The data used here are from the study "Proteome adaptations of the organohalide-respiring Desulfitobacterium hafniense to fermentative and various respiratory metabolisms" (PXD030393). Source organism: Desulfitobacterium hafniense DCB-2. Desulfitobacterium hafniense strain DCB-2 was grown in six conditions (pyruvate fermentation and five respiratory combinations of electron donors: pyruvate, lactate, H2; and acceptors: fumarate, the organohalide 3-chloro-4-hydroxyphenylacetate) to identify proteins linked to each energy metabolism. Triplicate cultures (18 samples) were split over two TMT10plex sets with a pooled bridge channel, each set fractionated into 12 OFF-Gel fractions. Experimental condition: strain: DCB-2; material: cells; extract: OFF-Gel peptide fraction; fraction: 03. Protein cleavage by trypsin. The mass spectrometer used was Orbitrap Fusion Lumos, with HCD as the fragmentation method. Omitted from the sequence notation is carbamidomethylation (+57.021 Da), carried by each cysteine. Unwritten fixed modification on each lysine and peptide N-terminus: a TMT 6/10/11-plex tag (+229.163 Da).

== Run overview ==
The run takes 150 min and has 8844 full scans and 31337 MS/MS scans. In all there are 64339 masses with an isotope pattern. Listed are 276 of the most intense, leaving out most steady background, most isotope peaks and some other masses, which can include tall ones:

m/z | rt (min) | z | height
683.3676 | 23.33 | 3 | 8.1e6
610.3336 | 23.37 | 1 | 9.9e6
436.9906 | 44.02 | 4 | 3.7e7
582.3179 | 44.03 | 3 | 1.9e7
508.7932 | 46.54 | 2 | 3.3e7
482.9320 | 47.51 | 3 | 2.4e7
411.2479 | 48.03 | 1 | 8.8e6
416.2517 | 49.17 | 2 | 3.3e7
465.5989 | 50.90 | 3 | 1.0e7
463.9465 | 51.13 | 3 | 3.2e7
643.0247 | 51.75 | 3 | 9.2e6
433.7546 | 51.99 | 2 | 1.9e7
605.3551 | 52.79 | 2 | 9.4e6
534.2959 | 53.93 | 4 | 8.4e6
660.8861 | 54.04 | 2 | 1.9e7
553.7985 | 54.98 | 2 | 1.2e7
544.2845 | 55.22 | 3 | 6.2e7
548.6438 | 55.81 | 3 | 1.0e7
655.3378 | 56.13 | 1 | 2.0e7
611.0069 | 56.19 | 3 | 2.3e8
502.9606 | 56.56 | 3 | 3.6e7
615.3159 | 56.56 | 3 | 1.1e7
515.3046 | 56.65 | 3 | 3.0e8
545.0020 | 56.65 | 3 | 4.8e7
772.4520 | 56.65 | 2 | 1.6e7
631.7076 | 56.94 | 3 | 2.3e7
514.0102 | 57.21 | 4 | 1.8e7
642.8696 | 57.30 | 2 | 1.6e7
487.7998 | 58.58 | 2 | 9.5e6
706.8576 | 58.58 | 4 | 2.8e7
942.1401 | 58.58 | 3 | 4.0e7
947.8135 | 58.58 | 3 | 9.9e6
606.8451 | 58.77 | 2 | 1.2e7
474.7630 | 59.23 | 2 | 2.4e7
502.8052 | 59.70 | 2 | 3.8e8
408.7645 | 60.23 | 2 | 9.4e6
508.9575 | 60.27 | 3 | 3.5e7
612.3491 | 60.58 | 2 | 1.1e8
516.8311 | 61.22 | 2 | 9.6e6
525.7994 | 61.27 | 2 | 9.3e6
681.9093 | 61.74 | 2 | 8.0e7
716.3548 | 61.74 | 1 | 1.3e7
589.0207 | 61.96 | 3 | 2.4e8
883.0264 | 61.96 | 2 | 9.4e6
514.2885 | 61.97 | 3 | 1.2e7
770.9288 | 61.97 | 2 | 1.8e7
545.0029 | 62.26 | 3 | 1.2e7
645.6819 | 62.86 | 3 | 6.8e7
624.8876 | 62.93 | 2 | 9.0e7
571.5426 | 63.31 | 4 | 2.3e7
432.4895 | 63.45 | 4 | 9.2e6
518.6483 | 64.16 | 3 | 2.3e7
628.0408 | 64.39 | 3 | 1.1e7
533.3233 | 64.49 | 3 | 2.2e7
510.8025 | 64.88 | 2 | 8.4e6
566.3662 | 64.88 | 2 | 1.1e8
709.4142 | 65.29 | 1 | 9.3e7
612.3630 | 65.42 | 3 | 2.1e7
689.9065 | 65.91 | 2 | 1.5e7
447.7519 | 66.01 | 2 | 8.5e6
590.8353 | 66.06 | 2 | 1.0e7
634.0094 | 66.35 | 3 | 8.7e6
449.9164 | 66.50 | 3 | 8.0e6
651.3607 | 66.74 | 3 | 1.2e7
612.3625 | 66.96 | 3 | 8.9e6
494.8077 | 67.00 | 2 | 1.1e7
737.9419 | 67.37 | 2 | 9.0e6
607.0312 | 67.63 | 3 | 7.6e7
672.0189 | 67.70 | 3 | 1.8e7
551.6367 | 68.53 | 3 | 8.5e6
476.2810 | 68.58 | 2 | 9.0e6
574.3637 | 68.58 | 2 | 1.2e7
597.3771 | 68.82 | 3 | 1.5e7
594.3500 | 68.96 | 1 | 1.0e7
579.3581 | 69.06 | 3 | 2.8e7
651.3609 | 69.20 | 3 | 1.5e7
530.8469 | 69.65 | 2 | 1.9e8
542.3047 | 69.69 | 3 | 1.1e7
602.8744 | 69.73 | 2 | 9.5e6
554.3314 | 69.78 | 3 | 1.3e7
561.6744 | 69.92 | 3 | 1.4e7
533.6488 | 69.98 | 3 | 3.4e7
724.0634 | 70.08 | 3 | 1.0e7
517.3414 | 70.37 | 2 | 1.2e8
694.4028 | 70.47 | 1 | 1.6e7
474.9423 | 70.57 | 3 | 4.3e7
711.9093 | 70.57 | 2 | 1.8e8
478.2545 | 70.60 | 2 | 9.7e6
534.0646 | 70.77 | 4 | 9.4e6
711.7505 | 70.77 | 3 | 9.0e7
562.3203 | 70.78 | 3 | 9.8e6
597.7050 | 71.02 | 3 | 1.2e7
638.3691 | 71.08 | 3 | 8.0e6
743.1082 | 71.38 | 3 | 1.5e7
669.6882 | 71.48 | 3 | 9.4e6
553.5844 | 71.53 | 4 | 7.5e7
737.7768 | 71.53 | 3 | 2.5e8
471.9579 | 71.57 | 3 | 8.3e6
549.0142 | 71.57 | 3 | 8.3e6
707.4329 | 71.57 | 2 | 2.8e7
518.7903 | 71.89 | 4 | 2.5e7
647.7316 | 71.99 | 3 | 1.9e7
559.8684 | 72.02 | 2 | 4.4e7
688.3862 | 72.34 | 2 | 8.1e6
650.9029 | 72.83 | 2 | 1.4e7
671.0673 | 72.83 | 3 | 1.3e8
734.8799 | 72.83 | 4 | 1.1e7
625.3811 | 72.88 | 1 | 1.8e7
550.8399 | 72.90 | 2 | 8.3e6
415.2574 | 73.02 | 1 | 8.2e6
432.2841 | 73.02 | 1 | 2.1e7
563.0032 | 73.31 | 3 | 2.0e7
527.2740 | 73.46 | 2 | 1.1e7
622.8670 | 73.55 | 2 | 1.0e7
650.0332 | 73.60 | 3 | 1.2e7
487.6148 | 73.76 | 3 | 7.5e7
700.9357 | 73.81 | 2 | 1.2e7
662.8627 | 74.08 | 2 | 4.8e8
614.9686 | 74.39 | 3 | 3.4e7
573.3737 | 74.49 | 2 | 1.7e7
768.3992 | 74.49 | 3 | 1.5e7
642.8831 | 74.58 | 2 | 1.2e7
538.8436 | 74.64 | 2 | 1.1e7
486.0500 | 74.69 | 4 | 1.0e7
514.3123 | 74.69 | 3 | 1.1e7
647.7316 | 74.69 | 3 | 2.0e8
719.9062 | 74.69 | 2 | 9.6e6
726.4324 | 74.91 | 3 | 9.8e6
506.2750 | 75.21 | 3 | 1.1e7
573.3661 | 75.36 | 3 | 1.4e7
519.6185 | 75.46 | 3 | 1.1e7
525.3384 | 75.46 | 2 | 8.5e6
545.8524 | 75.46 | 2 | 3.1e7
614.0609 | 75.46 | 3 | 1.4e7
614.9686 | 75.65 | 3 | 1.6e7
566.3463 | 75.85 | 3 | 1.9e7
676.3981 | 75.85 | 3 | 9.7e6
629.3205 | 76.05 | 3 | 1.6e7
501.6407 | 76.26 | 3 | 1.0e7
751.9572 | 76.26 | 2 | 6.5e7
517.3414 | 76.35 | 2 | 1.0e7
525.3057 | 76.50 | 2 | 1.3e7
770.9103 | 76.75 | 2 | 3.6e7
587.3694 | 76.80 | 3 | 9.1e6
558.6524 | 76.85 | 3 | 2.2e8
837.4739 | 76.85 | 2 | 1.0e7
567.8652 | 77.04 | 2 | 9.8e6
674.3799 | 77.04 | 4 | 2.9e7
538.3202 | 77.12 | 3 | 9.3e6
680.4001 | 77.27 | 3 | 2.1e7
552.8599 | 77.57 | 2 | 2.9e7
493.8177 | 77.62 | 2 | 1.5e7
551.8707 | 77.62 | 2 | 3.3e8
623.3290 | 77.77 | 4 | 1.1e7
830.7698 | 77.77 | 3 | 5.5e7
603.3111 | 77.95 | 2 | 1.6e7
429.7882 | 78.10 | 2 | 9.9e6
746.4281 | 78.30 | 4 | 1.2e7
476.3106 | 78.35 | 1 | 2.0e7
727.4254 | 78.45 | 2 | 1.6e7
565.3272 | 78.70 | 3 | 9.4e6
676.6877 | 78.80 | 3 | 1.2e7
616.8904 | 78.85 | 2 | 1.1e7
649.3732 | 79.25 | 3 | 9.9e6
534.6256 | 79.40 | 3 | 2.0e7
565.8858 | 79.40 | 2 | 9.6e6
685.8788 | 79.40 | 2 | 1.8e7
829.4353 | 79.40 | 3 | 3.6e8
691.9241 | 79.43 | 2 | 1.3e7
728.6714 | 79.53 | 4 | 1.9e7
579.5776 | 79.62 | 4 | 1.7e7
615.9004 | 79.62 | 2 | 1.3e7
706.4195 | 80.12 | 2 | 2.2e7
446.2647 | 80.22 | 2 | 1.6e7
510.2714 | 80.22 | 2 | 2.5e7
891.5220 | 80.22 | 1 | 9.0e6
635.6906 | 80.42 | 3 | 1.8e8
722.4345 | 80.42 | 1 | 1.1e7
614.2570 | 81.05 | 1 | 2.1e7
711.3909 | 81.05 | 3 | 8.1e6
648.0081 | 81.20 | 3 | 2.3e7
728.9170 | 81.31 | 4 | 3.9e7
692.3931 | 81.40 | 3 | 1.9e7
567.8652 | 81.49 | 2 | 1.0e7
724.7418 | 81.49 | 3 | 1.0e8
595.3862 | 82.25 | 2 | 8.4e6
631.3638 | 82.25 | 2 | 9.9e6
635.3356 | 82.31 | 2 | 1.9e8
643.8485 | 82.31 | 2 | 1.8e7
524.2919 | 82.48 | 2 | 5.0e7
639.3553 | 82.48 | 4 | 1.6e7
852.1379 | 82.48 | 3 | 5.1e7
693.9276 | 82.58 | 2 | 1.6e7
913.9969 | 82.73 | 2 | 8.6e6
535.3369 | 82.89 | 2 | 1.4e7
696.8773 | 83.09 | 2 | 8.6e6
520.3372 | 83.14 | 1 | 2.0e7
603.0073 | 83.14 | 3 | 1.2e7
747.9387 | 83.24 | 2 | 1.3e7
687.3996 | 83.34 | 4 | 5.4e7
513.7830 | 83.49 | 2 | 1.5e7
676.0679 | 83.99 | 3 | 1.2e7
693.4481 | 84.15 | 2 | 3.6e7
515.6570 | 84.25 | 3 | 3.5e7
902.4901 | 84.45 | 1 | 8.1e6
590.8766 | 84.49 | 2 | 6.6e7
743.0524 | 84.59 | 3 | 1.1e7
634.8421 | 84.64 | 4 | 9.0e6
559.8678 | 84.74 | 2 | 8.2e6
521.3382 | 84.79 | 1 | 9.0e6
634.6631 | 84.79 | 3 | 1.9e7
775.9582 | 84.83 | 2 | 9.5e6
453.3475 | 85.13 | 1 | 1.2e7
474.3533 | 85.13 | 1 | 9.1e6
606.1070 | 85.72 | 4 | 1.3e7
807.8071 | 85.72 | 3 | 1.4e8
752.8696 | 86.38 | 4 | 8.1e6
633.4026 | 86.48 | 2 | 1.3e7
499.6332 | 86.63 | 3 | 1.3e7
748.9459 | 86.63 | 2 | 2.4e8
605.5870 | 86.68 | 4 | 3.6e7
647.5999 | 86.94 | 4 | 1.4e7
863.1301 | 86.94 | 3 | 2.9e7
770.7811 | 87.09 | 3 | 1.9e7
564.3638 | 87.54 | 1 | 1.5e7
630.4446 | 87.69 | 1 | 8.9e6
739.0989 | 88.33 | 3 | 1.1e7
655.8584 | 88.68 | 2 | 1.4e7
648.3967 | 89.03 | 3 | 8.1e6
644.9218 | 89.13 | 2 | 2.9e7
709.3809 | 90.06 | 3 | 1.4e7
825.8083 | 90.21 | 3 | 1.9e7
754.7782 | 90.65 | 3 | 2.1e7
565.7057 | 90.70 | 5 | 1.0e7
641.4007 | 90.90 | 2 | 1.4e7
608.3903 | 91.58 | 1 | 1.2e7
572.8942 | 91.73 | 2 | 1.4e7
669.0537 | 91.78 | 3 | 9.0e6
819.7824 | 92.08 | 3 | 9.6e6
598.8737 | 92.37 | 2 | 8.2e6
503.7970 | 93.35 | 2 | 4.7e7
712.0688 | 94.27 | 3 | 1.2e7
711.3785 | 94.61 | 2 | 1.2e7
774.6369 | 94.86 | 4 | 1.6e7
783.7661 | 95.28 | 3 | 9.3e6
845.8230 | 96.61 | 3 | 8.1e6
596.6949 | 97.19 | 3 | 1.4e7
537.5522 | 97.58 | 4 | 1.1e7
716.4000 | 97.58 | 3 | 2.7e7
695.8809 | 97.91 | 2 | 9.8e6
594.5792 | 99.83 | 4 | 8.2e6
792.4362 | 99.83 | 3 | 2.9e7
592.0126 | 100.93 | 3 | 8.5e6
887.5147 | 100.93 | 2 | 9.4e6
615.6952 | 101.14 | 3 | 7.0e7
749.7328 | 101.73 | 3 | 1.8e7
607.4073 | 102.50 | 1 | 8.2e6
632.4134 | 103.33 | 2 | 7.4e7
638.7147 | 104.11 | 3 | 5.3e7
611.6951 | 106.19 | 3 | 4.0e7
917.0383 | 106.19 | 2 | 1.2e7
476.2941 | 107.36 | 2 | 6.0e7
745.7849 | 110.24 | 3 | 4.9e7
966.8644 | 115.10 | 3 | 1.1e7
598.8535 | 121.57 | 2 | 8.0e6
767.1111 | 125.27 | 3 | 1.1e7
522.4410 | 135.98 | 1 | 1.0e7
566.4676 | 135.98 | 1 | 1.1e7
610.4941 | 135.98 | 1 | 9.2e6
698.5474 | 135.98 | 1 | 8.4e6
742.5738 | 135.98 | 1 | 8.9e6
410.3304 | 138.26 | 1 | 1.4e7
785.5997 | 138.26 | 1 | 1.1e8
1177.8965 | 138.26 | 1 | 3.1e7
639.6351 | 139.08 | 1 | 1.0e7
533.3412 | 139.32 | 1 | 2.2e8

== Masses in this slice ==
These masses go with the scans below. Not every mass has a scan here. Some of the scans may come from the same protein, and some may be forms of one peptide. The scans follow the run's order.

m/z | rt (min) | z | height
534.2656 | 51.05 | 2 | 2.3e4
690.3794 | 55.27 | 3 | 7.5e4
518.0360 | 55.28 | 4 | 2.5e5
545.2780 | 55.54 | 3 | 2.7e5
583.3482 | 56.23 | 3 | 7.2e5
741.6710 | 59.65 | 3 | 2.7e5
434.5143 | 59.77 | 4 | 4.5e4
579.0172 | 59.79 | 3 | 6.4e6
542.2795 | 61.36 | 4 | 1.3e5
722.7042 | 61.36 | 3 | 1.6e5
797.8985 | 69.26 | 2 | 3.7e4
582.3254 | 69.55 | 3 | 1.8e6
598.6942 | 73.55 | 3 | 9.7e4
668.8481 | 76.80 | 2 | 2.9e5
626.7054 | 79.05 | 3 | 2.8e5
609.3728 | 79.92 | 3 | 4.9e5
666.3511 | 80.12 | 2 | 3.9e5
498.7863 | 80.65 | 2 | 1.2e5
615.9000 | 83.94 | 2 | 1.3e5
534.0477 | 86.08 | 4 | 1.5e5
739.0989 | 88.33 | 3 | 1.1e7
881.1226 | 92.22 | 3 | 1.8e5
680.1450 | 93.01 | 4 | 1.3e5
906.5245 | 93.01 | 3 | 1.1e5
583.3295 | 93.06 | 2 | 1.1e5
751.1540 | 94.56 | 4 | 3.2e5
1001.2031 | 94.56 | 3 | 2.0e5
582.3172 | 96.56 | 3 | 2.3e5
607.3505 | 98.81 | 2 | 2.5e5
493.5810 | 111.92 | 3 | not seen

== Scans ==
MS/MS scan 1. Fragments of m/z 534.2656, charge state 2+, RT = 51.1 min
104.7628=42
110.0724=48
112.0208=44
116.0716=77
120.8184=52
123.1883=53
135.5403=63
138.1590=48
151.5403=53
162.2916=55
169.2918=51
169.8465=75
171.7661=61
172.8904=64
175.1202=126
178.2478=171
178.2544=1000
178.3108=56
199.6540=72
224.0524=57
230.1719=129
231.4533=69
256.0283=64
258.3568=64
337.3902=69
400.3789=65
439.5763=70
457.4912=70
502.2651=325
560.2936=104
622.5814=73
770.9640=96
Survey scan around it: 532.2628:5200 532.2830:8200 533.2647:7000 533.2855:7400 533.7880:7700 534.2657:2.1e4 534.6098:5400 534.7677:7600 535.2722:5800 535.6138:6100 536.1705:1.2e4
Putative IDs: no peptide assigned

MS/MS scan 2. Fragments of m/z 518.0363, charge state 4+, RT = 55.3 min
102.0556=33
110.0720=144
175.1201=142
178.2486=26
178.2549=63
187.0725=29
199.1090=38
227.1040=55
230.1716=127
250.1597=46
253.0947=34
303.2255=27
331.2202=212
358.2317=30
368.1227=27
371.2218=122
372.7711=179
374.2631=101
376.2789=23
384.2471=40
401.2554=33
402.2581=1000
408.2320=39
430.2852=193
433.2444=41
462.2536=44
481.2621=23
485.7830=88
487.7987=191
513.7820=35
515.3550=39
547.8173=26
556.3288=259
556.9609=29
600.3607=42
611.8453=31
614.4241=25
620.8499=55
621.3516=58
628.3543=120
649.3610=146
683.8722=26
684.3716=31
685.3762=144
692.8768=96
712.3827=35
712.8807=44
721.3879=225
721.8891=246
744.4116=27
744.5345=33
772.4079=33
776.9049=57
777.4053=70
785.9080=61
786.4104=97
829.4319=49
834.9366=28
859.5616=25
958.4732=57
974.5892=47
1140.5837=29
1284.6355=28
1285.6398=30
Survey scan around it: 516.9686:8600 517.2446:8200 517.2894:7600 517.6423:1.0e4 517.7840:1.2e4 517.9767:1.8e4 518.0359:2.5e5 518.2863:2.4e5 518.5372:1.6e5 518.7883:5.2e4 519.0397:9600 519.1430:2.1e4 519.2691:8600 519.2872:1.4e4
Putative IDs: {"TAPEGSGEHDDLVKR": "99%"}
Source protein: Signal peptidase I (Dhaf_3289, B8G2F7)
Annotated peaks: imm(E) = 102.0556 | imm(H) = 110.0720 | y1 = 175.1201 | int EG = 187.0725 | int PE-CO = 199.1090 | int PE = 227.1040 | intact tag = 230.1716 | int HD = 253.0947 | a1 = 303.2255 | b1 = 331.2202 | int HDD = 368.1227 | y7^3 = 371.2218 | y4^2 = 372.7711 | a2 = 374.2631 | b2-H2O = 384.2471 | b2 = 402.2581 | y5^2 = 430.2852 | y9^3 = 433.2444 | y10^3 = 462.2536 | y11^3 = 481.2621 | y6^2 = 487.7987 | prec-NH3^4 = 513.7820 | y2-NH3 = 515.3550 | y7-NH3^2 = 547.8173 | y7^2 = 556.3288 | a4 = 600.3607 | y8-H2O^2 = 611.8453 | y3-NH3 = 614.4241 | y8^2 = 620.8499 | y8^2 iso1 = 621.3516 | b4 = 628.3543 | y9^2 = 649.3610 | y10-H2O^2 = 683.8722 | y10-H2O^2 iso1 = 684.3716 | b5 = 685.3762 | y10^2 = 692.8768 | y11-H2O^2 = 712.3827 | y11-NH3^2 = 712.8807 | y11^2 = 721.3879 | y11^2 iso1 = 721.8891 | a6 = 744.4116 | y4 = 744.5345 | b6 = 772.4079 | y12-H2O^2 = 776.9049 | y12-H2O^2 iso1 = 777.4053 | y12^2 = 785.9080 | y12^2 iso1 = 786.4104 | b7 = 829.4319 | y5 = 859.5616 | b8 = 958.4732 | y6 = 974.5892

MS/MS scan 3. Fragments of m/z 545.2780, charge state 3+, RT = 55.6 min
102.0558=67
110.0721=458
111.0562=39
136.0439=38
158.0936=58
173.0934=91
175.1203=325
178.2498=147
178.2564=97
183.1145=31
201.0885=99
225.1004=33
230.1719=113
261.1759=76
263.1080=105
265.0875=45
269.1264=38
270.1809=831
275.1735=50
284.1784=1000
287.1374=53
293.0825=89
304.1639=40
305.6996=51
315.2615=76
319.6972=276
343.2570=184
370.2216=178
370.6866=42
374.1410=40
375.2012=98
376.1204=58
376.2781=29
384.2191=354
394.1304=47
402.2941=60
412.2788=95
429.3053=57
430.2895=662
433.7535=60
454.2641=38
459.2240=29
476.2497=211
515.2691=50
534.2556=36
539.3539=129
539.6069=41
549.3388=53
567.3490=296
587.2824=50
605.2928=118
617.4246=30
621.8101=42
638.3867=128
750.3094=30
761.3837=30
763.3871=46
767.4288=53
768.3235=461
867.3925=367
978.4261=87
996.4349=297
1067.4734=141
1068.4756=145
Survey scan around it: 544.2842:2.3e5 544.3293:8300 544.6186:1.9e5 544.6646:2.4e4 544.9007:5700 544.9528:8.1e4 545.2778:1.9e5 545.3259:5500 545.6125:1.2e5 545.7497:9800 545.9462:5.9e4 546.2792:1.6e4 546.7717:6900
Putative IDs: {"LSHAEVM(+31.99)ETAER": "90%"}
Source protein: Purine nucleoside phosphorylase (Dhaf_3448, B8FPN4)
Annotated peaks: imm(E) = 102.0558 | imm(H) = 110.0721 | y1-NH3 = 158.0936 | int TA = 173.0934 | y1 = 175.1203 | int AE = 201.0885 | int SH = 225.1004 | intact tag = 230.1719 | int VM(+31.99) = 263.1080 | int M(+31.99)E-CO = 265.0875 | b3-H2O^2 = 275.1735 | b3^2 = 284.1784 | y2-NH3 = 287.1374 | int M(+31.99)E = 293.0825 | y2 = 304.1639 | a1 = 315.2615 | b4^2 = 319.6972 | b1 = 343.2570 | y3 = 375.2012 | int M(+31.99)ET-H2O = 376.1204 | b5^2 = 384.2191 | int M(+31.99)ET = 394.1304 | a2 = 402.2941 | b2-H2O = 412.2788 | b2 = 430.2895 | b6^2 = 433.7535 | y4-NH3 = 459.2240 | y4 = 476.2497 | b7^2 = 515.2691 | a3 = 539.3539 | prec-NH3^3 = 539.6069 | b3-H2O = 549.3388 | b3 = 567.3490 | y5-H2O = 587.2824 | y5 = 605.2928 | b4 = 638.3867 | y6-H2O = 750.3094 | b5 = 767.4288 | y6 = 768.3235 | y7 = 867.3925 | y8-H2O = 978.4261 | y8 = 996.4349 | y9 = 1067.4734 | y9 iso1 = 1068.4756

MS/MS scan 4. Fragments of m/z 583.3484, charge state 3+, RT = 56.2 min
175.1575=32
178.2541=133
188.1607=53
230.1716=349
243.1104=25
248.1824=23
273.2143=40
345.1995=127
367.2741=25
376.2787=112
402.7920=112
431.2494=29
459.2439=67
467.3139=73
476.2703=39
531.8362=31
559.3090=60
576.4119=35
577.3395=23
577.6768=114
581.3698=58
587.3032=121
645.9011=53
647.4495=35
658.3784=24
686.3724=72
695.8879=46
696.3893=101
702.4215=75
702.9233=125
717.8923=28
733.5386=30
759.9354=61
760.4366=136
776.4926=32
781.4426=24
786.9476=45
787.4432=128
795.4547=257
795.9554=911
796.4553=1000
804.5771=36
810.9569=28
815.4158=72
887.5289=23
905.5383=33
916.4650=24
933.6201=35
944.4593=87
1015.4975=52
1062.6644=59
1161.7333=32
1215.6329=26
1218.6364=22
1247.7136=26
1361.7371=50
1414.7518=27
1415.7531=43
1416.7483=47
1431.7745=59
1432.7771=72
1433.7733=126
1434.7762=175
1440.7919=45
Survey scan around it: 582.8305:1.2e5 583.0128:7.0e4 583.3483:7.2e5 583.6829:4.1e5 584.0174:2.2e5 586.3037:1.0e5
Putative IDs: {"DNQVEEAKK": "99%"}
Source protein: Extracellular solute-binding protein family 5 (Dhaf_2550, B8FV68)
Annotated peaks: intact tag = 230.1716 | b1 = 345.1995 | y2^2 = 367.2741 | y1 = 376.2787 | y3^2 = 402.7920 | a2 = 431.2494 | b2 = 459.2439 | y4^2 = 467.3139 | y5^2 = 531.8362 | a3 = 559.3090 | prec-H2O^3 = 577.3395 | prec-NH3^3 = 577.6768 | y6^2 = 581.3698 | b3 = 587.3032 | a4 = 658.3784 | b4 = 686.3724 | y8^2 = 702.4215 | y8^2 iso1 = 702.9233 | y2 = 733.5386 | y3 = 804.5771 | b5 = 815.4158 | a6 = 916.4650 | y4 = 933.6201 | b6 = 944.4593 | b7 = 1015.4975 | y5 = 1062.6644 | y6 = 1161.7333

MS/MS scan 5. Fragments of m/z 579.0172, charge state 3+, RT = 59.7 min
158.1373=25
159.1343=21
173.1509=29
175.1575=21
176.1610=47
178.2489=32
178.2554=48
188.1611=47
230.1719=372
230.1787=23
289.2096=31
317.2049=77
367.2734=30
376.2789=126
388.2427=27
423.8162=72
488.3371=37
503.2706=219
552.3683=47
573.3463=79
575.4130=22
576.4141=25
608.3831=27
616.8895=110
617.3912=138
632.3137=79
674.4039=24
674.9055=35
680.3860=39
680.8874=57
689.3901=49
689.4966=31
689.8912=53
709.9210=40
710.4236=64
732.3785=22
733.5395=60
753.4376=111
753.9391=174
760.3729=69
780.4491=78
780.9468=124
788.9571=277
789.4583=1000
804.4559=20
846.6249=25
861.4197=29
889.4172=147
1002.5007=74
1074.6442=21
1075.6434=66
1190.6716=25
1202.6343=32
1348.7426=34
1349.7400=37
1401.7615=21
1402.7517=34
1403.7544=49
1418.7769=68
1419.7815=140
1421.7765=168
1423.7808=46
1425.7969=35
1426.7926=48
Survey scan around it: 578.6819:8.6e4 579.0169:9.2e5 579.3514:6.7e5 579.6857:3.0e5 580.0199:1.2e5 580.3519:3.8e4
Putative IDs: {"SADEQEIKK": "99%"}
Source protein: Chaperone protein DnaJ (dnaJ, B8FUN3)
Annotated peaks: intact tag = 230.1719 | a1 = 289.2096 | b1 = 317.2049 | y2^2 = 367.2734 | y1 = 376.2789 | b2 = 388.2427 | y3^2 = 423.8162 | y4^2 = 488.3371 | b3 = 503.2706 | y5^2 = 552.3683 | prec-NH3^3 = 573.3463 | y6^2 = 616.8895 | y6^2 iso1 = 617.3912 | b4 = 632.3137 | y7^2 = 674.4039 | y7^2 iso1 = 674.9055 | b8^2 = 680.3860 | b8^2 iso1 = 680.8874 | y8^2 = 709.9210 | y8^2 iso1 = 710.4236 | a5 = 732.3785 | y2 = 733.5395 | b5 = 760.3729 | y3 = 846.6249 | a6 = 861.4197 | b6 = 889.4172 | b7 = 1002.5007

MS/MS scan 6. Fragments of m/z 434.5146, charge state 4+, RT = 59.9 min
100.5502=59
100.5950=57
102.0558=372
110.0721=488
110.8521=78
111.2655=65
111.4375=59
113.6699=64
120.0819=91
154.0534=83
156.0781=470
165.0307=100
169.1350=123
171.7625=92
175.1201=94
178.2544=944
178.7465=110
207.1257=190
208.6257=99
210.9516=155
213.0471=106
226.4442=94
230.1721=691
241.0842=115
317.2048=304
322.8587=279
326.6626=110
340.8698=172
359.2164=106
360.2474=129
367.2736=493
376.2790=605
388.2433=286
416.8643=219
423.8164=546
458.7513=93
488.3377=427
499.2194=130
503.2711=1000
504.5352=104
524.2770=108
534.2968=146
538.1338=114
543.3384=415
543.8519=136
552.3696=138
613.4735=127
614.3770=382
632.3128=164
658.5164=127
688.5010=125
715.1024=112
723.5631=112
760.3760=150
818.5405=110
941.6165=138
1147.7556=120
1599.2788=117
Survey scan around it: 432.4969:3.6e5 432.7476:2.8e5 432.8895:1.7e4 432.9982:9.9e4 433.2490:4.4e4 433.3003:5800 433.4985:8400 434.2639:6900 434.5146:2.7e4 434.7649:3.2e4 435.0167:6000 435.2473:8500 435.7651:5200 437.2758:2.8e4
Same neutral mass as scan 5, in a different charge state and at about the same time. The peaks in common include scan 5's b3, b4, b5, y1, y2^2, y3^2, y4^2 and y5^2.
Putative IDs: {"SADEQEIKK": "99%"}
Source protein: Chaperone protein DnaJ (dnaJ, B8FUN3)
Annotated peaks: imm(E) = 102.0558 | intact tag = 230.1721 | b1 = 317.2048 | a2 = 360.2474 | y2^2 = 367.2736 | y1 = 376.2790 | b2 = 388.2433 | y3^2 = 423.8164 | y4^2 = 488.3377 | b3 = 503.2711 | y5-NH3^2 = 543.8519 | y5^2 = 552.3696 | b4 = 632.3128 | b5 = 760.3760

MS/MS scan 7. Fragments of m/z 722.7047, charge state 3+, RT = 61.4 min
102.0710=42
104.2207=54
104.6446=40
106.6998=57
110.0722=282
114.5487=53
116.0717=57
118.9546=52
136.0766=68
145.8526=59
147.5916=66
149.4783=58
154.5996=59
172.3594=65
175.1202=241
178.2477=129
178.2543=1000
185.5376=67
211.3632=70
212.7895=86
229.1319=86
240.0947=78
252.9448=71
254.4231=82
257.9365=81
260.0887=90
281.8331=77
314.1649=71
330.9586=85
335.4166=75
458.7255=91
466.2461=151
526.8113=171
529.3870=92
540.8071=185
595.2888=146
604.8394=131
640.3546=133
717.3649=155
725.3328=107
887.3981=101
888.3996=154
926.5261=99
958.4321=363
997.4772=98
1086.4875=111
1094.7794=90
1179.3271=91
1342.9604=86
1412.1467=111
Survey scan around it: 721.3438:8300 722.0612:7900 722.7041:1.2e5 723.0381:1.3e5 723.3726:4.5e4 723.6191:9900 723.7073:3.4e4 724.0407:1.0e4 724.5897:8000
Putative IDs: {"LREEVSHQAYEEGYAR": "90%"}
Source protein: Flagellar assembly protein FliH (Dhaf_4148, B8FTR4)
Annotated peaks: imm(H) = 110.0722 | imm(Y) = 136.0766 | y1 = 175.1202 | y2-NH3 = 229.1319 | y4 = 466.2461 | b7^2 = 540.8071 | y5 = 595.2888 | b8^2 = 604.8394 | b9^2 = 640.3546 | y7 = 887.3981 | b6-NH3 = 926.5261 | y8 = 958.4321 | y9 = 1086.4875

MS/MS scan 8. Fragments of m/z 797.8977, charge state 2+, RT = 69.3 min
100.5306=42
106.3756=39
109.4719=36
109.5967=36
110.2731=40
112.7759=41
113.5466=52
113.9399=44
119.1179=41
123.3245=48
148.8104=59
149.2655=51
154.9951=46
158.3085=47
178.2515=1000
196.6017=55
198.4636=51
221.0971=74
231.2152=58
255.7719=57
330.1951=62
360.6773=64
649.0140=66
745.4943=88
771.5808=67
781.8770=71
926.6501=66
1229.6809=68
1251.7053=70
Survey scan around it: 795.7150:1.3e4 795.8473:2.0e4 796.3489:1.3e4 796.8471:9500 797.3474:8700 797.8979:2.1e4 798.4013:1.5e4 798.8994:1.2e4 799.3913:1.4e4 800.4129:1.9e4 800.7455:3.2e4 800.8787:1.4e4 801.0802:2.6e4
Putative IDs: no reliable match

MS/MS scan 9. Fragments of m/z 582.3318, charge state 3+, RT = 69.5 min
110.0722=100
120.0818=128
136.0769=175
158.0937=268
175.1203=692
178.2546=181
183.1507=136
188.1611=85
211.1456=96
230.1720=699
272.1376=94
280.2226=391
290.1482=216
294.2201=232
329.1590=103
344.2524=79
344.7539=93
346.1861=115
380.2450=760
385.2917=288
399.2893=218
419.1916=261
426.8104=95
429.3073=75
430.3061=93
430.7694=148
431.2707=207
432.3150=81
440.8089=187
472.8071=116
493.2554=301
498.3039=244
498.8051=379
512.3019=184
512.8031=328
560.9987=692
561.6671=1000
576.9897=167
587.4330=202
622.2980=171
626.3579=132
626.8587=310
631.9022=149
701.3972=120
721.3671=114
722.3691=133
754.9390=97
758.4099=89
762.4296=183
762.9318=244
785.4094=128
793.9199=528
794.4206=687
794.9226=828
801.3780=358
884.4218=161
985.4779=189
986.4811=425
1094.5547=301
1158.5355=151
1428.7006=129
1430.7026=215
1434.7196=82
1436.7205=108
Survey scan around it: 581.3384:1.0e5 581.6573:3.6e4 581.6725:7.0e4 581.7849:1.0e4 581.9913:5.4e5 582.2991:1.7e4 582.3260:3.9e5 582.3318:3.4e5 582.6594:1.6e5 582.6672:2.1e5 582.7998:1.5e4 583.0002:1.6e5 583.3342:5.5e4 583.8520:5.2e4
Putative IDs: {"KPLM(+15.99)PLGDEDR": "99%"}
Source protein: Dihydrodipicolinate synthetase (Dhaf_1978, B8FRA3)
Annotated peaks: y1-NH3 = 158.0937 | y1 = 175.1203 | intact tag = 230.1720 | y2-H2O = 272.1376 | y2 = 290.1482 | b1^2 = 294.2201 | b3^2 = 399.2893 | y3 = 419.1916 | b4^2 = 472.8071 | prec-CH4SO^3 = 560.9987 | b1 = 587.4330 | y7 = 801.3780 | y8-CH4SO = 884.4218 | y10-CH4SO = 1094.5547
Probably co-isolated: KGDTYVEFGGGR, charge 3, m/z 581.99; its peaks: y4 = 346.1861 | y5 = 493.2554 | y6 = 622.2980 | y7 = 721.3671 | y9 = 985.4779

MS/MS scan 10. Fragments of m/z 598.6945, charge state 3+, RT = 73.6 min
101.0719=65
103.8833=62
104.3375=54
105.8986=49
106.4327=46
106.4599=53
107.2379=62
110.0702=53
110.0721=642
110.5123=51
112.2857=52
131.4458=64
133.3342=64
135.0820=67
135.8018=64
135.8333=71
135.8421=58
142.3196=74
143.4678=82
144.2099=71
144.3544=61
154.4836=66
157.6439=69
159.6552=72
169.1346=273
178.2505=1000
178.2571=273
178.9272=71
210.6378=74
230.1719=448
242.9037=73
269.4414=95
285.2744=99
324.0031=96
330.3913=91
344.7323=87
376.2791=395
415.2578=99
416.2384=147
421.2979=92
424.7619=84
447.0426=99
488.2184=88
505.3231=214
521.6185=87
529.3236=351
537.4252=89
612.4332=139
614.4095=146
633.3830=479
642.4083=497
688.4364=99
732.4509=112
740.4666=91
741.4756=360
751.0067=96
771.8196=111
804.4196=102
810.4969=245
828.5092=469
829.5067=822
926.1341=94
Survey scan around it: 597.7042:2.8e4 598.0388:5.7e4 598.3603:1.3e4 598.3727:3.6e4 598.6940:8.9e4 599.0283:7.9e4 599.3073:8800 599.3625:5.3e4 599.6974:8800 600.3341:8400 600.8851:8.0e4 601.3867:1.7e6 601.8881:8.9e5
Putative IDs: {"EGLLVSHPVQEK": "99%"}
Source protein: Methyl-accepting chemotaxis sensory transducer with Cache sensor (Dhaf_3311, B8G2H9)
Annotated peaks: imm(Q) = 101.0719 | imm(H) = 110.0721 | intact tag = 230.1719 | y1 = 376.2791 | y5^2 = 415.2578 | b2 = 416.2384 | y2 = 505.3231 | b3 = 529.3236 | a4 = 614.4095 | y3 = 633.3830 | b4 = 642.4083 | y4 = 732.4509 | b5 = 741.4756 | b6-H2O = 810.4969 | b6 = 828.5092 | y5 = 829.5067

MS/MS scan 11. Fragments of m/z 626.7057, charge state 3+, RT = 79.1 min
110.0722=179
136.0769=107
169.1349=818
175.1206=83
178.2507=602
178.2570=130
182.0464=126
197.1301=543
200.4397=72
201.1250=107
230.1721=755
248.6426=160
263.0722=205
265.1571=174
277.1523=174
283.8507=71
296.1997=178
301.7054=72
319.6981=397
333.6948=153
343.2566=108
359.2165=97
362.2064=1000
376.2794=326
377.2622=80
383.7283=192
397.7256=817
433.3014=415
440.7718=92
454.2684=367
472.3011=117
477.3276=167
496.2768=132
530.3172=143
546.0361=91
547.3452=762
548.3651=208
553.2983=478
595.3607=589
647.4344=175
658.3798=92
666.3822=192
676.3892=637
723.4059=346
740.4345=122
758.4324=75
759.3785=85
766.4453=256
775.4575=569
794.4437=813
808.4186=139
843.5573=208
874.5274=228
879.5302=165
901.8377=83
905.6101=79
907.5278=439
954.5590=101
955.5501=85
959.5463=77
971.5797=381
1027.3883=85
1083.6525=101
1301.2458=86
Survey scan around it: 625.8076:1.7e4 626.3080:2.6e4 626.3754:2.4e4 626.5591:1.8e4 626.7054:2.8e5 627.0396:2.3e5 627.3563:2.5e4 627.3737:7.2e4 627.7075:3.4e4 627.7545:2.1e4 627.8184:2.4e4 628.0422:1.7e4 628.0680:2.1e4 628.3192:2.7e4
Putative IDs: {"EHGIGALPVVENGK": "99%"}
Source protein: CBS domain containing protein (Dhaf_4941, B8G0J8)
Annotated peaks: imm(H) = 110.0722 | int PV-CO = 169.1349 | int PV = 197.1301 | intact tag = 230.1721 | b2^2 = 248.6426 | b3^2 = 277.1523 | int PVV = 296.1997 | b4^2 = 333.6948 | b1 = 359.2165 | b5^2 = 362.2064 | y1 = 376.2794 | b6^2 = 397.7256 | y2 = 433.3014 | b7^2 = 454.2684 | b2 = 496.2768 | y3-NH3 = 530.3172 | y3 = 547.3452 | b3 = 553.2983 | y4-H2O = 658.3798 | b4 = 666.3822 | y4 = 676.3892 | b5 = 723.4059 | y5-NH3 = 758.4324 | a6 = 766.4453 | y5 = 775.4575 | b6 = 794.4437 | y6 = 874.5274 | a7 = 879.5302 | b7 = 907.5278 | y7-NH3 = 954.5590 | y7 = 971.5797

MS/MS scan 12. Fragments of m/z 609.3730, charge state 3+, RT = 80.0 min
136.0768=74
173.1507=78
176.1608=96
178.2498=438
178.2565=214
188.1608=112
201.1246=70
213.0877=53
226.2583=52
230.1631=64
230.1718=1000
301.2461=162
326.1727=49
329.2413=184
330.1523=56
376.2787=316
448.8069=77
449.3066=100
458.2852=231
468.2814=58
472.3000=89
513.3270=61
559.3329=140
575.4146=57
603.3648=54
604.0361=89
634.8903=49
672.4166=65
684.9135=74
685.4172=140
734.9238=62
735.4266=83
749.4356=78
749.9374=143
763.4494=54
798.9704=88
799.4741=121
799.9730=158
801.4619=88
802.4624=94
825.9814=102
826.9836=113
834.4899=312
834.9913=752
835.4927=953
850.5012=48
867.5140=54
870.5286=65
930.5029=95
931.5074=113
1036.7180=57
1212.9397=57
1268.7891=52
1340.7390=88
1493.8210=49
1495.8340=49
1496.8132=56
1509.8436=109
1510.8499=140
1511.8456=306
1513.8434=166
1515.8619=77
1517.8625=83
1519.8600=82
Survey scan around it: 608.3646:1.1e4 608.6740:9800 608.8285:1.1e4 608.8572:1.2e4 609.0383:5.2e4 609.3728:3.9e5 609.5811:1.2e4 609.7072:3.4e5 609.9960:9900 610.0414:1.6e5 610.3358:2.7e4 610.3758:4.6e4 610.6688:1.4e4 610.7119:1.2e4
Putative IDs: {"VETLEEYKK": "99%"}
Source protein: Diguanylate phosphodiesterase (Dhaf_3594, B8FQS4)
Annotated peaks: imm(Y) = 136.0768 | intact tag = 230.1718 | a1 = 301.2461 | b1 = 329.2413 | y1 = 376.2787 | y3^2 = 448.8069 | b2 = 458.2852 | y4^2 = 513.3270 | b3 = 559.3329 | prec-H2O^3 = 603.3648 | b4 = 672.4166 | y7^2 = 684.9135 | y8^2 = 749.4356 | b5 = 801.4619 | b6 = 930.5029

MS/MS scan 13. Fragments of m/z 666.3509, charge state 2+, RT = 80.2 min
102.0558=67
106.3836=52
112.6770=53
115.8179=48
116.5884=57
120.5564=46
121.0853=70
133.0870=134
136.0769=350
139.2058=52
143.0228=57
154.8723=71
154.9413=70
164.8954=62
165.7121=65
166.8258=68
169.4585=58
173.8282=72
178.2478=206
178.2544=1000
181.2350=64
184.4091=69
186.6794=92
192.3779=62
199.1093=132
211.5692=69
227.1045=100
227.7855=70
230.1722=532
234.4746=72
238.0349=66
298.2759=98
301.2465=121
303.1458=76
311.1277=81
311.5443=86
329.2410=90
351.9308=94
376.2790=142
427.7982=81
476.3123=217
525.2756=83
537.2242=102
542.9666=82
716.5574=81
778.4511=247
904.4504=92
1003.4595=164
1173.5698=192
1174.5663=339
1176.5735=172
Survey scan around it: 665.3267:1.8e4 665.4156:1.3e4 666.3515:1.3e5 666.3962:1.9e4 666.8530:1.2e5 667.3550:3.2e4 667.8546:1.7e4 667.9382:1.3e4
Putative IDs: {"VFYRPEYE": "95%"}
Source protein: DNA binding domain protein, excisionase family (Dhaf_2009, B8FRD1)
Annotated peaks: imm(E) = 102.0558 | imm(Y) = 136.0769 | intact tag = 230.1722 | a1 = 301.2465 | y2 = 311.1277 | b1 = 329.2410 | b2 = 476.3123 | y4 = 537.2242 | b4-NH3 = 778.4511 | y7 = 1003.4595

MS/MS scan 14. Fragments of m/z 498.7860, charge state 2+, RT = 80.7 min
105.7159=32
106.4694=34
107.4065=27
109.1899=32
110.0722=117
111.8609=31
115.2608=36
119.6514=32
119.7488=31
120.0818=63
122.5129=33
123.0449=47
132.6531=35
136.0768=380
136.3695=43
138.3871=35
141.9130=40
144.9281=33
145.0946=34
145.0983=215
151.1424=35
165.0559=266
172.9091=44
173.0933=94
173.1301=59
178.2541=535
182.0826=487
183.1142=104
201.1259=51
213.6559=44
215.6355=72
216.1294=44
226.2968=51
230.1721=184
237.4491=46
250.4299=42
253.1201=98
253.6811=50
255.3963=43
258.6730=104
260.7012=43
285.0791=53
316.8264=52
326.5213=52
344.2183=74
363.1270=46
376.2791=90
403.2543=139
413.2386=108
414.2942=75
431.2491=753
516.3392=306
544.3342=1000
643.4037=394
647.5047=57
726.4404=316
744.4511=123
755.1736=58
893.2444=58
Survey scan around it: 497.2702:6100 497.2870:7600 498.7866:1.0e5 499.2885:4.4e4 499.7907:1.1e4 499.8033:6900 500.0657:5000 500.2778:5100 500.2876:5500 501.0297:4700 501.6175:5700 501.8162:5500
Putative IDs: {"NSIVTAY": "99%"}
Source protein: Probable septum site-determining protein MinC (minC, B8FUT2)
Annotated peaks: imm(Y) = 136.0768 | int TA-CO = 145.0983 | int TA = 173.0933 | int SI-CO = 173.1301 | y1 = 182.0826 | int SI-H2O = 183.1142 | int SI = 201.1259 | intact tag = 230.1721 | y2 = 253.1201 | b1 = 344.2183 | a2 = 403.2543 | b2-H2O = 413.2386 | b2 = 431.2491 | a3 = 516.3392 | b3 = 544.3342 | b4 = 643.4037 | b5-H2O = 726.4404 | b5 = 744.4511

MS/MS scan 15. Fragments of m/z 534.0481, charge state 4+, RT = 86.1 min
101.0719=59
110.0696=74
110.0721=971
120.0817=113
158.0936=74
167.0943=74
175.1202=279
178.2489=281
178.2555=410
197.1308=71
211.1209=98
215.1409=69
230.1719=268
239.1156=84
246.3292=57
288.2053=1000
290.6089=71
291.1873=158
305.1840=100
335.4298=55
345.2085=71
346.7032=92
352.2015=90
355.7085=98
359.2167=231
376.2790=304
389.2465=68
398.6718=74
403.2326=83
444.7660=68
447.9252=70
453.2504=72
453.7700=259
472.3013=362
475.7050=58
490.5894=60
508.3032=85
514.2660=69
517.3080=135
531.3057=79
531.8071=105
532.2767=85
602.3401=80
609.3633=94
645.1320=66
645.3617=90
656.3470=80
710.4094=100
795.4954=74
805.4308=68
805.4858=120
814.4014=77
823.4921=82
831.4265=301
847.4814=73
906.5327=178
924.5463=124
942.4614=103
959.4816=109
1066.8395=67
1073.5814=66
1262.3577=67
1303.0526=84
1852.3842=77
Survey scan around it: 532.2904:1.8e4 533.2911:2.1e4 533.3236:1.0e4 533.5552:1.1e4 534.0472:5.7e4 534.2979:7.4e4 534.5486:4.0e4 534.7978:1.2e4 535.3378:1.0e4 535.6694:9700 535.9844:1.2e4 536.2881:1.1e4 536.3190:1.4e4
Putative IDs: {"ELHTITHLQGELEDLR": "99%"}
Source protein: DNA repair protein RecN (Dhaf_3483, B8FQ40)
Annotated peaks: imm(Q) = 101.0719 | imm(H) = 110.0721 | y1-NH3 = 158.0936 | y1 = 175.1202 | int TI-H2O = 197.1308 | int HT-CO = 211.1209 | int TI = 215.1409 | intact tag = 230.1719 | int HT = 239.1156 | y2 = 288.2053 | b3^2 = 305.1840 | b4-H2O^2 = 346.7032 | int LHT = 352.2015 | b4^2 = 355.7085 | b1 = 359.2167 | y3 = 403.2326 | int HTIT = 453.2504 | b6-H2O^2 = 453.7700 | b2 = 472.3013 | y4-H2O = 514.2660 | b7^2 = 531.3057 | y4 = 532.2767 | b3 = 609.3633 | y5 = 645.3617 | b4 = 710.4094 | a5 = 795.4954 | b5-H2O = 805.4858 | y7-NH3 = 814.4014 | b5 = 823.4921 | y7 = 831.4265 | b6-H2O = 906.5327 | b6 = 924.5463 | y8-NH3 = 942.4614 | y8 = 959.4816

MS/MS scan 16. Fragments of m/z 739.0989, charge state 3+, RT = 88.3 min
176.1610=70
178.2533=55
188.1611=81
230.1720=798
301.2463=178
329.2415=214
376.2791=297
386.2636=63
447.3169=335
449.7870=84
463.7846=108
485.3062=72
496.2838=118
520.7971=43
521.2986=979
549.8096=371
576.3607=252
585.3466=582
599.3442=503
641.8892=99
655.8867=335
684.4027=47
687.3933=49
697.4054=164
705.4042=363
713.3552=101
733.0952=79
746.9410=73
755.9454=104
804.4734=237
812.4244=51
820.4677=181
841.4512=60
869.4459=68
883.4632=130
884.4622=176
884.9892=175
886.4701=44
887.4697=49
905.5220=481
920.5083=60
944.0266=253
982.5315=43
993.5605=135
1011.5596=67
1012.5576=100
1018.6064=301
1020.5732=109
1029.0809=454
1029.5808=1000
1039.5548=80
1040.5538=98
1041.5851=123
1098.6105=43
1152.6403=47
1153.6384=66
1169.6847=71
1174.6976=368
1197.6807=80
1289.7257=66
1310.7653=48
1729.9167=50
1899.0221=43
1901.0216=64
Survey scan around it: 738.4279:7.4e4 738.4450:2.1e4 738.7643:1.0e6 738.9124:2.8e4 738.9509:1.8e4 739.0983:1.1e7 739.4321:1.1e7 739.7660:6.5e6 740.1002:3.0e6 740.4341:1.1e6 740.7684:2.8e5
Putative IDs: none found

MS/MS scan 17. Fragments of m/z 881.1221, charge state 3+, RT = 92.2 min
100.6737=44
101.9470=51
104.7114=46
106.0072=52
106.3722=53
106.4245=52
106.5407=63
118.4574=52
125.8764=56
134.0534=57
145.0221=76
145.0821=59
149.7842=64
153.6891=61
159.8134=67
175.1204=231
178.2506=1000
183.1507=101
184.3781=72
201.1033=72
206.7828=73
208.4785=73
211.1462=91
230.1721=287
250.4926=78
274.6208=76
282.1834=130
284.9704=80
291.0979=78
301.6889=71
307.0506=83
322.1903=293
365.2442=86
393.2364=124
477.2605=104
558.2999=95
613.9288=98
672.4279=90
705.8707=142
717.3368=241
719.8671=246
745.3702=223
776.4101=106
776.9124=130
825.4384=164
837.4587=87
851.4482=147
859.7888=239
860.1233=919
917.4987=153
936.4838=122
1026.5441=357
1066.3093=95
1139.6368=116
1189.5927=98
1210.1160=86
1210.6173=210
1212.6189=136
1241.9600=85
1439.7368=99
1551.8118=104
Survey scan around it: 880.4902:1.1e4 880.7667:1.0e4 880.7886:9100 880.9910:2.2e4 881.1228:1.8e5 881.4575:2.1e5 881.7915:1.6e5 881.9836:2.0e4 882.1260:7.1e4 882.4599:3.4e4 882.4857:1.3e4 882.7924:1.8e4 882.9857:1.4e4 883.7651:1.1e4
Putative IDs: {"YFAGERPATSELPLAPM(+15.99)GGEFR": "90%"}
Source protein: Methylated-DNA--protein-cysteine methyltransferase (Dhaf_4647, B8FXP5)
Annotated peaks: y1 = 175.1204 | intact tag = 230.1721 | y2 = 322.1903 | a1 = 365.2442 | b1 = 393.2364 | b6^2 = 477.2605 | b11^2 = 719.8671 | y7-CH4SO = 745.3702 | b12^2 = 776.4101 | b12^2 iso1 = 776.9124 | prec-CH4SO^3 = 859.7888 | b6-NH3 = 936.4838 | y10-CH4SO = 1026.5441 | y11-CH4SO = 1139.6368 | b12 = 1551.8118

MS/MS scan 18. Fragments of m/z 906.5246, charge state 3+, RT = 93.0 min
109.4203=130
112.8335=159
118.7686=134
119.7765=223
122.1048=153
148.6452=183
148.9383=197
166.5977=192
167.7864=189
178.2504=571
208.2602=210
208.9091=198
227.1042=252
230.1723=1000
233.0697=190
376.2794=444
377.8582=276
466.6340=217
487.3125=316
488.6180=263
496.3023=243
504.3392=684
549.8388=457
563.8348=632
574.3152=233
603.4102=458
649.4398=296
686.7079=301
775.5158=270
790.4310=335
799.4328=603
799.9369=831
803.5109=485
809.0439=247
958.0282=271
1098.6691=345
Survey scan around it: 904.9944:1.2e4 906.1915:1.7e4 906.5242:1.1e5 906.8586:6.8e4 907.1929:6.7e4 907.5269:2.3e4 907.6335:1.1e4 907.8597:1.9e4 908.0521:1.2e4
Putative IDs: {"ESKPPEPESTGVFSAIVQK": "90%"}
Source protein: PAS modulated sigma54 specific transcriptional regulator, Fis family (Dhaf_1727, B8FPV9)
Annotated peaks: intact tag = 230.1723 | y1 = 376.2794 | y2-NH3 = 487.3125 | y2 = 504.3392 | b6^2 = 563.8348 | y3 = 603.4102 | a3 = 775.5158 | b11-H2O^2 = 790.4310 | b11^2 = 799.4328 | b11^2 iso1 = 799.9369 | b3 = 803.5109 | y16^2 = 958.0282

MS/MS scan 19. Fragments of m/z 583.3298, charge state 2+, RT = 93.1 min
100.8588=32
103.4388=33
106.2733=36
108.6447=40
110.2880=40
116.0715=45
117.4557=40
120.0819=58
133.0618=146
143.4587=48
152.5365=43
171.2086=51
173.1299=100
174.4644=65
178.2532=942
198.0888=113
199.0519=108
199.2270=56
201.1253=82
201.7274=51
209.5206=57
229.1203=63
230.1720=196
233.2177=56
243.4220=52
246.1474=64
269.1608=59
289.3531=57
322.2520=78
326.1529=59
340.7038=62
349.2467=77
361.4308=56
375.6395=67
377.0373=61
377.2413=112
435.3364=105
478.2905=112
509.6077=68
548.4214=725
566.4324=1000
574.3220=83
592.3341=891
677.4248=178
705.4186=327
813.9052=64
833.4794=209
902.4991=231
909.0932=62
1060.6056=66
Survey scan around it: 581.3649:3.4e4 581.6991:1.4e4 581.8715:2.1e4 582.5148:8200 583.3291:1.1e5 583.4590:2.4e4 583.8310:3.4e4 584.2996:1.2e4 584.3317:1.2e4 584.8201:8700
Putative IDs: {"FTNLQSLN": "99%"}
Source protein: Ig domain protein (Dhaf_4481, B8FWI4)
Annotated peaks: imm(F) = 120.0819 | y1 = 133.0618 | y2-NH3 = 229.1203 | intact tag = 230.1720 | y2 = 246.1474 | a1 = 349.2467 | b1 = 377.2413 | b2 = 478.2905 | y5 = 574.3220 | b3 = 592.3341 | a4 = 677.4248 | b4 = 705.4186 | b5 = 833.4794 | b6-H2O = 902.4991

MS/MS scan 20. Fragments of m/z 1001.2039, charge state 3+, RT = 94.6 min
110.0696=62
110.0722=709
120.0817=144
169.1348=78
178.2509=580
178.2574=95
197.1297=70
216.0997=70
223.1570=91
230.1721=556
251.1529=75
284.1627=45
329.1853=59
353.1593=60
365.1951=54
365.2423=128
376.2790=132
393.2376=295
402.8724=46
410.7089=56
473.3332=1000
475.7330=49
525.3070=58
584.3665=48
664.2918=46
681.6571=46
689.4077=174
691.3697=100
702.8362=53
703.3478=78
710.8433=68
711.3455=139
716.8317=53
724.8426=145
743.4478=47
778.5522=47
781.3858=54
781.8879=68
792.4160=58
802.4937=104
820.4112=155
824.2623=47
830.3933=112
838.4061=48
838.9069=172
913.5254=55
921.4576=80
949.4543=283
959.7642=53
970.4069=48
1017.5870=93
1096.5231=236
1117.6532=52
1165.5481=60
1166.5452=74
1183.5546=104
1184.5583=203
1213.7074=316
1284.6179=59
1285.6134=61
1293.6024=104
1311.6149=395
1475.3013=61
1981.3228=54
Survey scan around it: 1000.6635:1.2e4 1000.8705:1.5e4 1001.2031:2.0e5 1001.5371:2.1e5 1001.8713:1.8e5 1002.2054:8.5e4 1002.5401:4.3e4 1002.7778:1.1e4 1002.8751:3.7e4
Putative IDs: {"YPSNEEFSQHLNIPVSQLSEPK": "99%"}
Source protein: Arsenical resistance operon trans-acting repressor ArsD (Dhaf_1190, B8G133)
Annotated peaks: imm(H) = 110.0722 | imm(F) = 120.0817 | int PV-CO = 169.1348 | int PV = 197.1297 | int SQ = 216.0997 | int HL-CO = 223.1570 | intact tag = 230.1721 | int HL = 251.1529 | int PVS = 284.1627 | int SQL = 329.1853 | int SQH = 353.1593 | int HLN = 365.1951 | a1 = 365.2423 | y1 = 376.2790 | b1 = 393.2376 | y2 = 473.3332 | int PVSQL = 525.3070 | y3-H2O = 584.3665 | y4 = 689.4077 | b4 = 691.3697 | b10^2 = 724.8426 | b11^2 = 781.3858 | b11^2 iso1 = 781.8879 | a5 = 792.4160 | y5 = 802.4937 | b5 = 820.4112 | b12^2 = 838.4061 | y6-NH3 = 913.5254 | a6 = 921.4576 | b6 = 949.4543 | y7 = 1017.5870 | b7 = 1096.5231 | b8-H2O = 1165.5481 | b8-H2O iso1 = 1166.5452 | b8 = 1183.5546 | y9 = 1213.7074 | b9-H2O = 1293.6024 | b9 = 1311.6149

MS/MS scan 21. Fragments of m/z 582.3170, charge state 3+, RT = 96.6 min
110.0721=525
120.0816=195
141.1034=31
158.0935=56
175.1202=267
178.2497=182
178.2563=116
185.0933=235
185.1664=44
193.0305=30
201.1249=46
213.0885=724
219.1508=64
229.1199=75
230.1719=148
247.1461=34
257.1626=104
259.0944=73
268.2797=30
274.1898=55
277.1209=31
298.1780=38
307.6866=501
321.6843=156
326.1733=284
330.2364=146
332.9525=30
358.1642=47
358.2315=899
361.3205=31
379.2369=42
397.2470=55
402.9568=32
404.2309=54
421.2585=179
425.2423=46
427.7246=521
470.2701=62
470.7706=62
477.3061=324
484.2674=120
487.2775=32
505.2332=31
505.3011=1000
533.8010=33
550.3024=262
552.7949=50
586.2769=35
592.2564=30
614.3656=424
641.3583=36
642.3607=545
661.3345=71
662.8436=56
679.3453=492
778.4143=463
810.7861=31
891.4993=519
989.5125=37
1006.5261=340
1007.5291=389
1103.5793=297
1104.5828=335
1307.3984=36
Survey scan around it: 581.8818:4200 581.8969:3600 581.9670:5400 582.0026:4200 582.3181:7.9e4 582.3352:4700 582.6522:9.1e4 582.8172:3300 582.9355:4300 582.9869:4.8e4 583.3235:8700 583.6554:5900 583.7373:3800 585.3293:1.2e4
Putative IDs: {"QFHPDLVEEFVR": "99%"}
Source protein: Metal dependent phosphohydrolase (Dhaf_4405, B8FVK8)
Annotated peaks: imm(H) = 110.0721 | imm(F) = 120.0816 | y1-NH3 = 158.0935 | y1 = 175.1202 | int PD-CO = 185.0933 | int DL-CO = 201.1249 | int PD = 213.0885 | int FV-CO = 219.1508 | int DL = 229.1199 | intact tag = 230.1719 | int FV = 247.1461 | y2-NH3 = 257.1626 | int EE = 259.0944 | y2 = 274.1898 | int EF = 277.1209 | b3^2 = 321.6843 | int PDL = 326.1733 | a1 = 330.2364 | int VEE = 358.1642 | b1 = 358.2315 | y3-NH3 = 404.2309 | y3 = 421.2585 | int PDLV = 425.2423 | b5^2 = 427.7246 | a2 = 477.3061 | b6^2 = 484.2674 | int VEEF = 505.2332 | b2 = 505.3011 | b7^2 = 533.8010 | y4 = 550.3024 | a3 = 614.3656 | b3 = 642.3607 | y5-H2O = 661.3345 | b9^2 = 662.8436 | y5 = 679.3453 | y6 = 778.4143 | y7 = 891.4993 | y8 = 1006.5261 | y8 iso1 = 1007.5291 | y9 = 1103.5793 | y9 iso1 = 1104.5828

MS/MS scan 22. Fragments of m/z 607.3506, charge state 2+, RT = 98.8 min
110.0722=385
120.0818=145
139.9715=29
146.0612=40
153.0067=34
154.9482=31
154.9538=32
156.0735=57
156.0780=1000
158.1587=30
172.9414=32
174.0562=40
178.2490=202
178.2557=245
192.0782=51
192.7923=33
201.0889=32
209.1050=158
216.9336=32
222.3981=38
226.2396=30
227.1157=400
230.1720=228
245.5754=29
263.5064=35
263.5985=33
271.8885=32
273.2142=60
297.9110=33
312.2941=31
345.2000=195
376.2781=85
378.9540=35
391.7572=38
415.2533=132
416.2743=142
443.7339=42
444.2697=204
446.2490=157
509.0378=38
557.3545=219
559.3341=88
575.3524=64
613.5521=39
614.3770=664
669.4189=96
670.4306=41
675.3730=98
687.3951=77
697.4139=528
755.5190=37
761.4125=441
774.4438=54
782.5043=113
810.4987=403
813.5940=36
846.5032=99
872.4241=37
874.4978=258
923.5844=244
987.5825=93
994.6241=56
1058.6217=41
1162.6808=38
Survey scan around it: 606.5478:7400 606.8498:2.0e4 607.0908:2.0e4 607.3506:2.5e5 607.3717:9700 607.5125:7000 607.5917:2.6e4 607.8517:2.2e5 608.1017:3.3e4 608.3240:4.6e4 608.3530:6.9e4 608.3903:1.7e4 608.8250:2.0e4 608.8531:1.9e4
Putative IDs: {"DVLGM(+15.99)LIAH": "99%"}
Source protein: 60 kDa chaperonin (Dhaf_0735, B8FW13)
Annotated peaks: imm(H) = 110.0722 | y1 = 156.0780 | y2-H2O = 209.1050 | y2 = 227.1157 | intact tag = 230.1720 | b1 = 345.2000 | a2 = 416.2743 | b2 = 444.2697 | b3 = 557.3545 | prec-CH4SO^2 = 575.3524 | b4 = 614.3770 | b5-CH4SO = 697.4139 | b5 = 761.4125 | b6-CH4SO = 810.4987 | a6 = 846.5032 | b6 = 874.4978 | b7-CH4SO = 923.5844 | b7 = 987.5825 | b8-CH4SO = 994.6241 | b8 = 1058.6217

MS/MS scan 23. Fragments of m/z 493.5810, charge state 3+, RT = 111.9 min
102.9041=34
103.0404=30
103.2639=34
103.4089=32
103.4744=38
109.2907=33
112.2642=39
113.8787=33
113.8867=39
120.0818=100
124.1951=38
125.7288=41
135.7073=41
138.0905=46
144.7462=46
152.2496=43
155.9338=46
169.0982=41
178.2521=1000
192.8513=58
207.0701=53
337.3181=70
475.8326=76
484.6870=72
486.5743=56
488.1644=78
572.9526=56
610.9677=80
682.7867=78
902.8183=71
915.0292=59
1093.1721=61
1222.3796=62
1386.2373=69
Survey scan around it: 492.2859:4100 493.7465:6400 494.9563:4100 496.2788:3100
Putative IDs: no peptide assigned

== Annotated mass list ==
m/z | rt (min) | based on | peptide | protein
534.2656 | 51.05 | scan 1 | not assigned | -
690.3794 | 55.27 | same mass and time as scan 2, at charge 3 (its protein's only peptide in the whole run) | TAPEGSGEHDDLVKR | Signal peptidase I (B8G2F7) (rests on one peptide)
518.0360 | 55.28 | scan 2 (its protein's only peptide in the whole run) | TAPEGSGEHDDLVKR | Signal peptidase I (B8G2F7) (rests on one peptide)
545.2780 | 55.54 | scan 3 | LSHAEVM(+31.99)ETAER | Purine nucleoside phosphorylase (B8FPN4)
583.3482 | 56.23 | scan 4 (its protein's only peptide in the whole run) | DNQVEEAKK | Extracellular solute-binding protein family 5 (B8FV68) (rests on one peptide)
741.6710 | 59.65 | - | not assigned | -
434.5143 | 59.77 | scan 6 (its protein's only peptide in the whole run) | SADEQEIKK | dnaJ (rests on one peptide)
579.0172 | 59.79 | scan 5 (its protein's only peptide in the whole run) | SADEQEIKK | dnaJ (rests on one peptide)
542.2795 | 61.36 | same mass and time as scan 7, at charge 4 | LREEVSHQAYEEGYAR | Flagellar assembly protein FliH (B8FTR4)
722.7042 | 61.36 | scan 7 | LREEVSHQAYEEGYAR | Flagellar assembly protein FliH (B8FTR4)
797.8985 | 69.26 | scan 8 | not assigned | -
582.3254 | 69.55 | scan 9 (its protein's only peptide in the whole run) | KPLM(+15.99)PLGDEDR | Dihydrodipicolinate synthetase (B8FRA3) (rests on one peptide)
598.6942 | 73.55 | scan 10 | EGLLVSHPVQEK | Methyl-accepting chemotaxis sensory transducer with Cache sensor (B8G2H9)
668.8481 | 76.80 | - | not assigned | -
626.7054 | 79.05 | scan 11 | EHGIGALPVVENGK | CBS domain containing protein (B8G0J8)
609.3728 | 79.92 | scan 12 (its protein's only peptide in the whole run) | VETLEEYKK | Diguanylate phosphodiesterase (B8FQS4) (rests on one peptide)
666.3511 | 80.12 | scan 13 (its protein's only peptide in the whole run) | VFYRPEYE | DNA binding domain protein, excisionase family (B8FRD1) (rests on one peptide)
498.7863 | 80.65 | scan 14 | NSIVTAY | minC
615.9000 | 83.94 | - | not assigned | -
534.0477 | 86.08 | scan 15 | ELHTITHLQGELEDLR | DNA repair protein RecN (B8FQ40)
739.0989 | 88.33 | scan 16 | not assigned | -
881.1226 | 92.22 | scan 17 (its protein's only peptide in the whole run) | YFAGERPATSELPLAPM(+15.99)GGEFR | Methylated-DNA--protein-cysteine methyltransferase (B8FXP5) (rests on one peptide)
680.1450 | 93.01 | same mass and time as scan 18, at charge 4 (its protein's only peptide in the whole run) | ESKPPEPESTGVFSAIVQK | PAS modulated sigma54 specific transcriptional regulator, Fis family (B8FPV9) (rests on one peptide)
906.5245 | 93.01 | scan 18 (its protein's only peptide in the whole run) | ESKPPEPESTGVFSAIVQK | PAS modulated sigma54 specific transcriptional regulator, Fis family (B8FPV9) (rests on one peptide)
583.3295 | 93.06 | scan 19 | FTNLQSLN | Ig domain protein (B8FWI4)
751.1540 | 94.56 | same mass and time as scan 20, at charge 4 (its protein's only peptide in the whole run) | YPSNEEFSQHLNIPVSQLSEPK | Arsenical resistance operon trans-acting repressor ArsD (B8G133) (rests on one peptide)
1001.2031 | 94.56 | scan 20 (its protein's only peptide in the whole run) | YPSNEEFSQHLNIPVSQLSEPK | Arsenical resistance operon trans-acting repressor ArsD (B8G133) (rests on one peptide)
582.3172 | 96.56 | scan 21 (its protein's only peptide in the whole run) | QFHPDLVEEFVR | Metal dependent phosphohydrolase (B8FVK8) (rests on one peptide)
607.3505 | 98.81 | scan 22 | DVLGM(+15.99)LIAH | 60 kDa chaperonin (B8FW13)
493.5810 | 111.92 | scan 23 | not assigned | -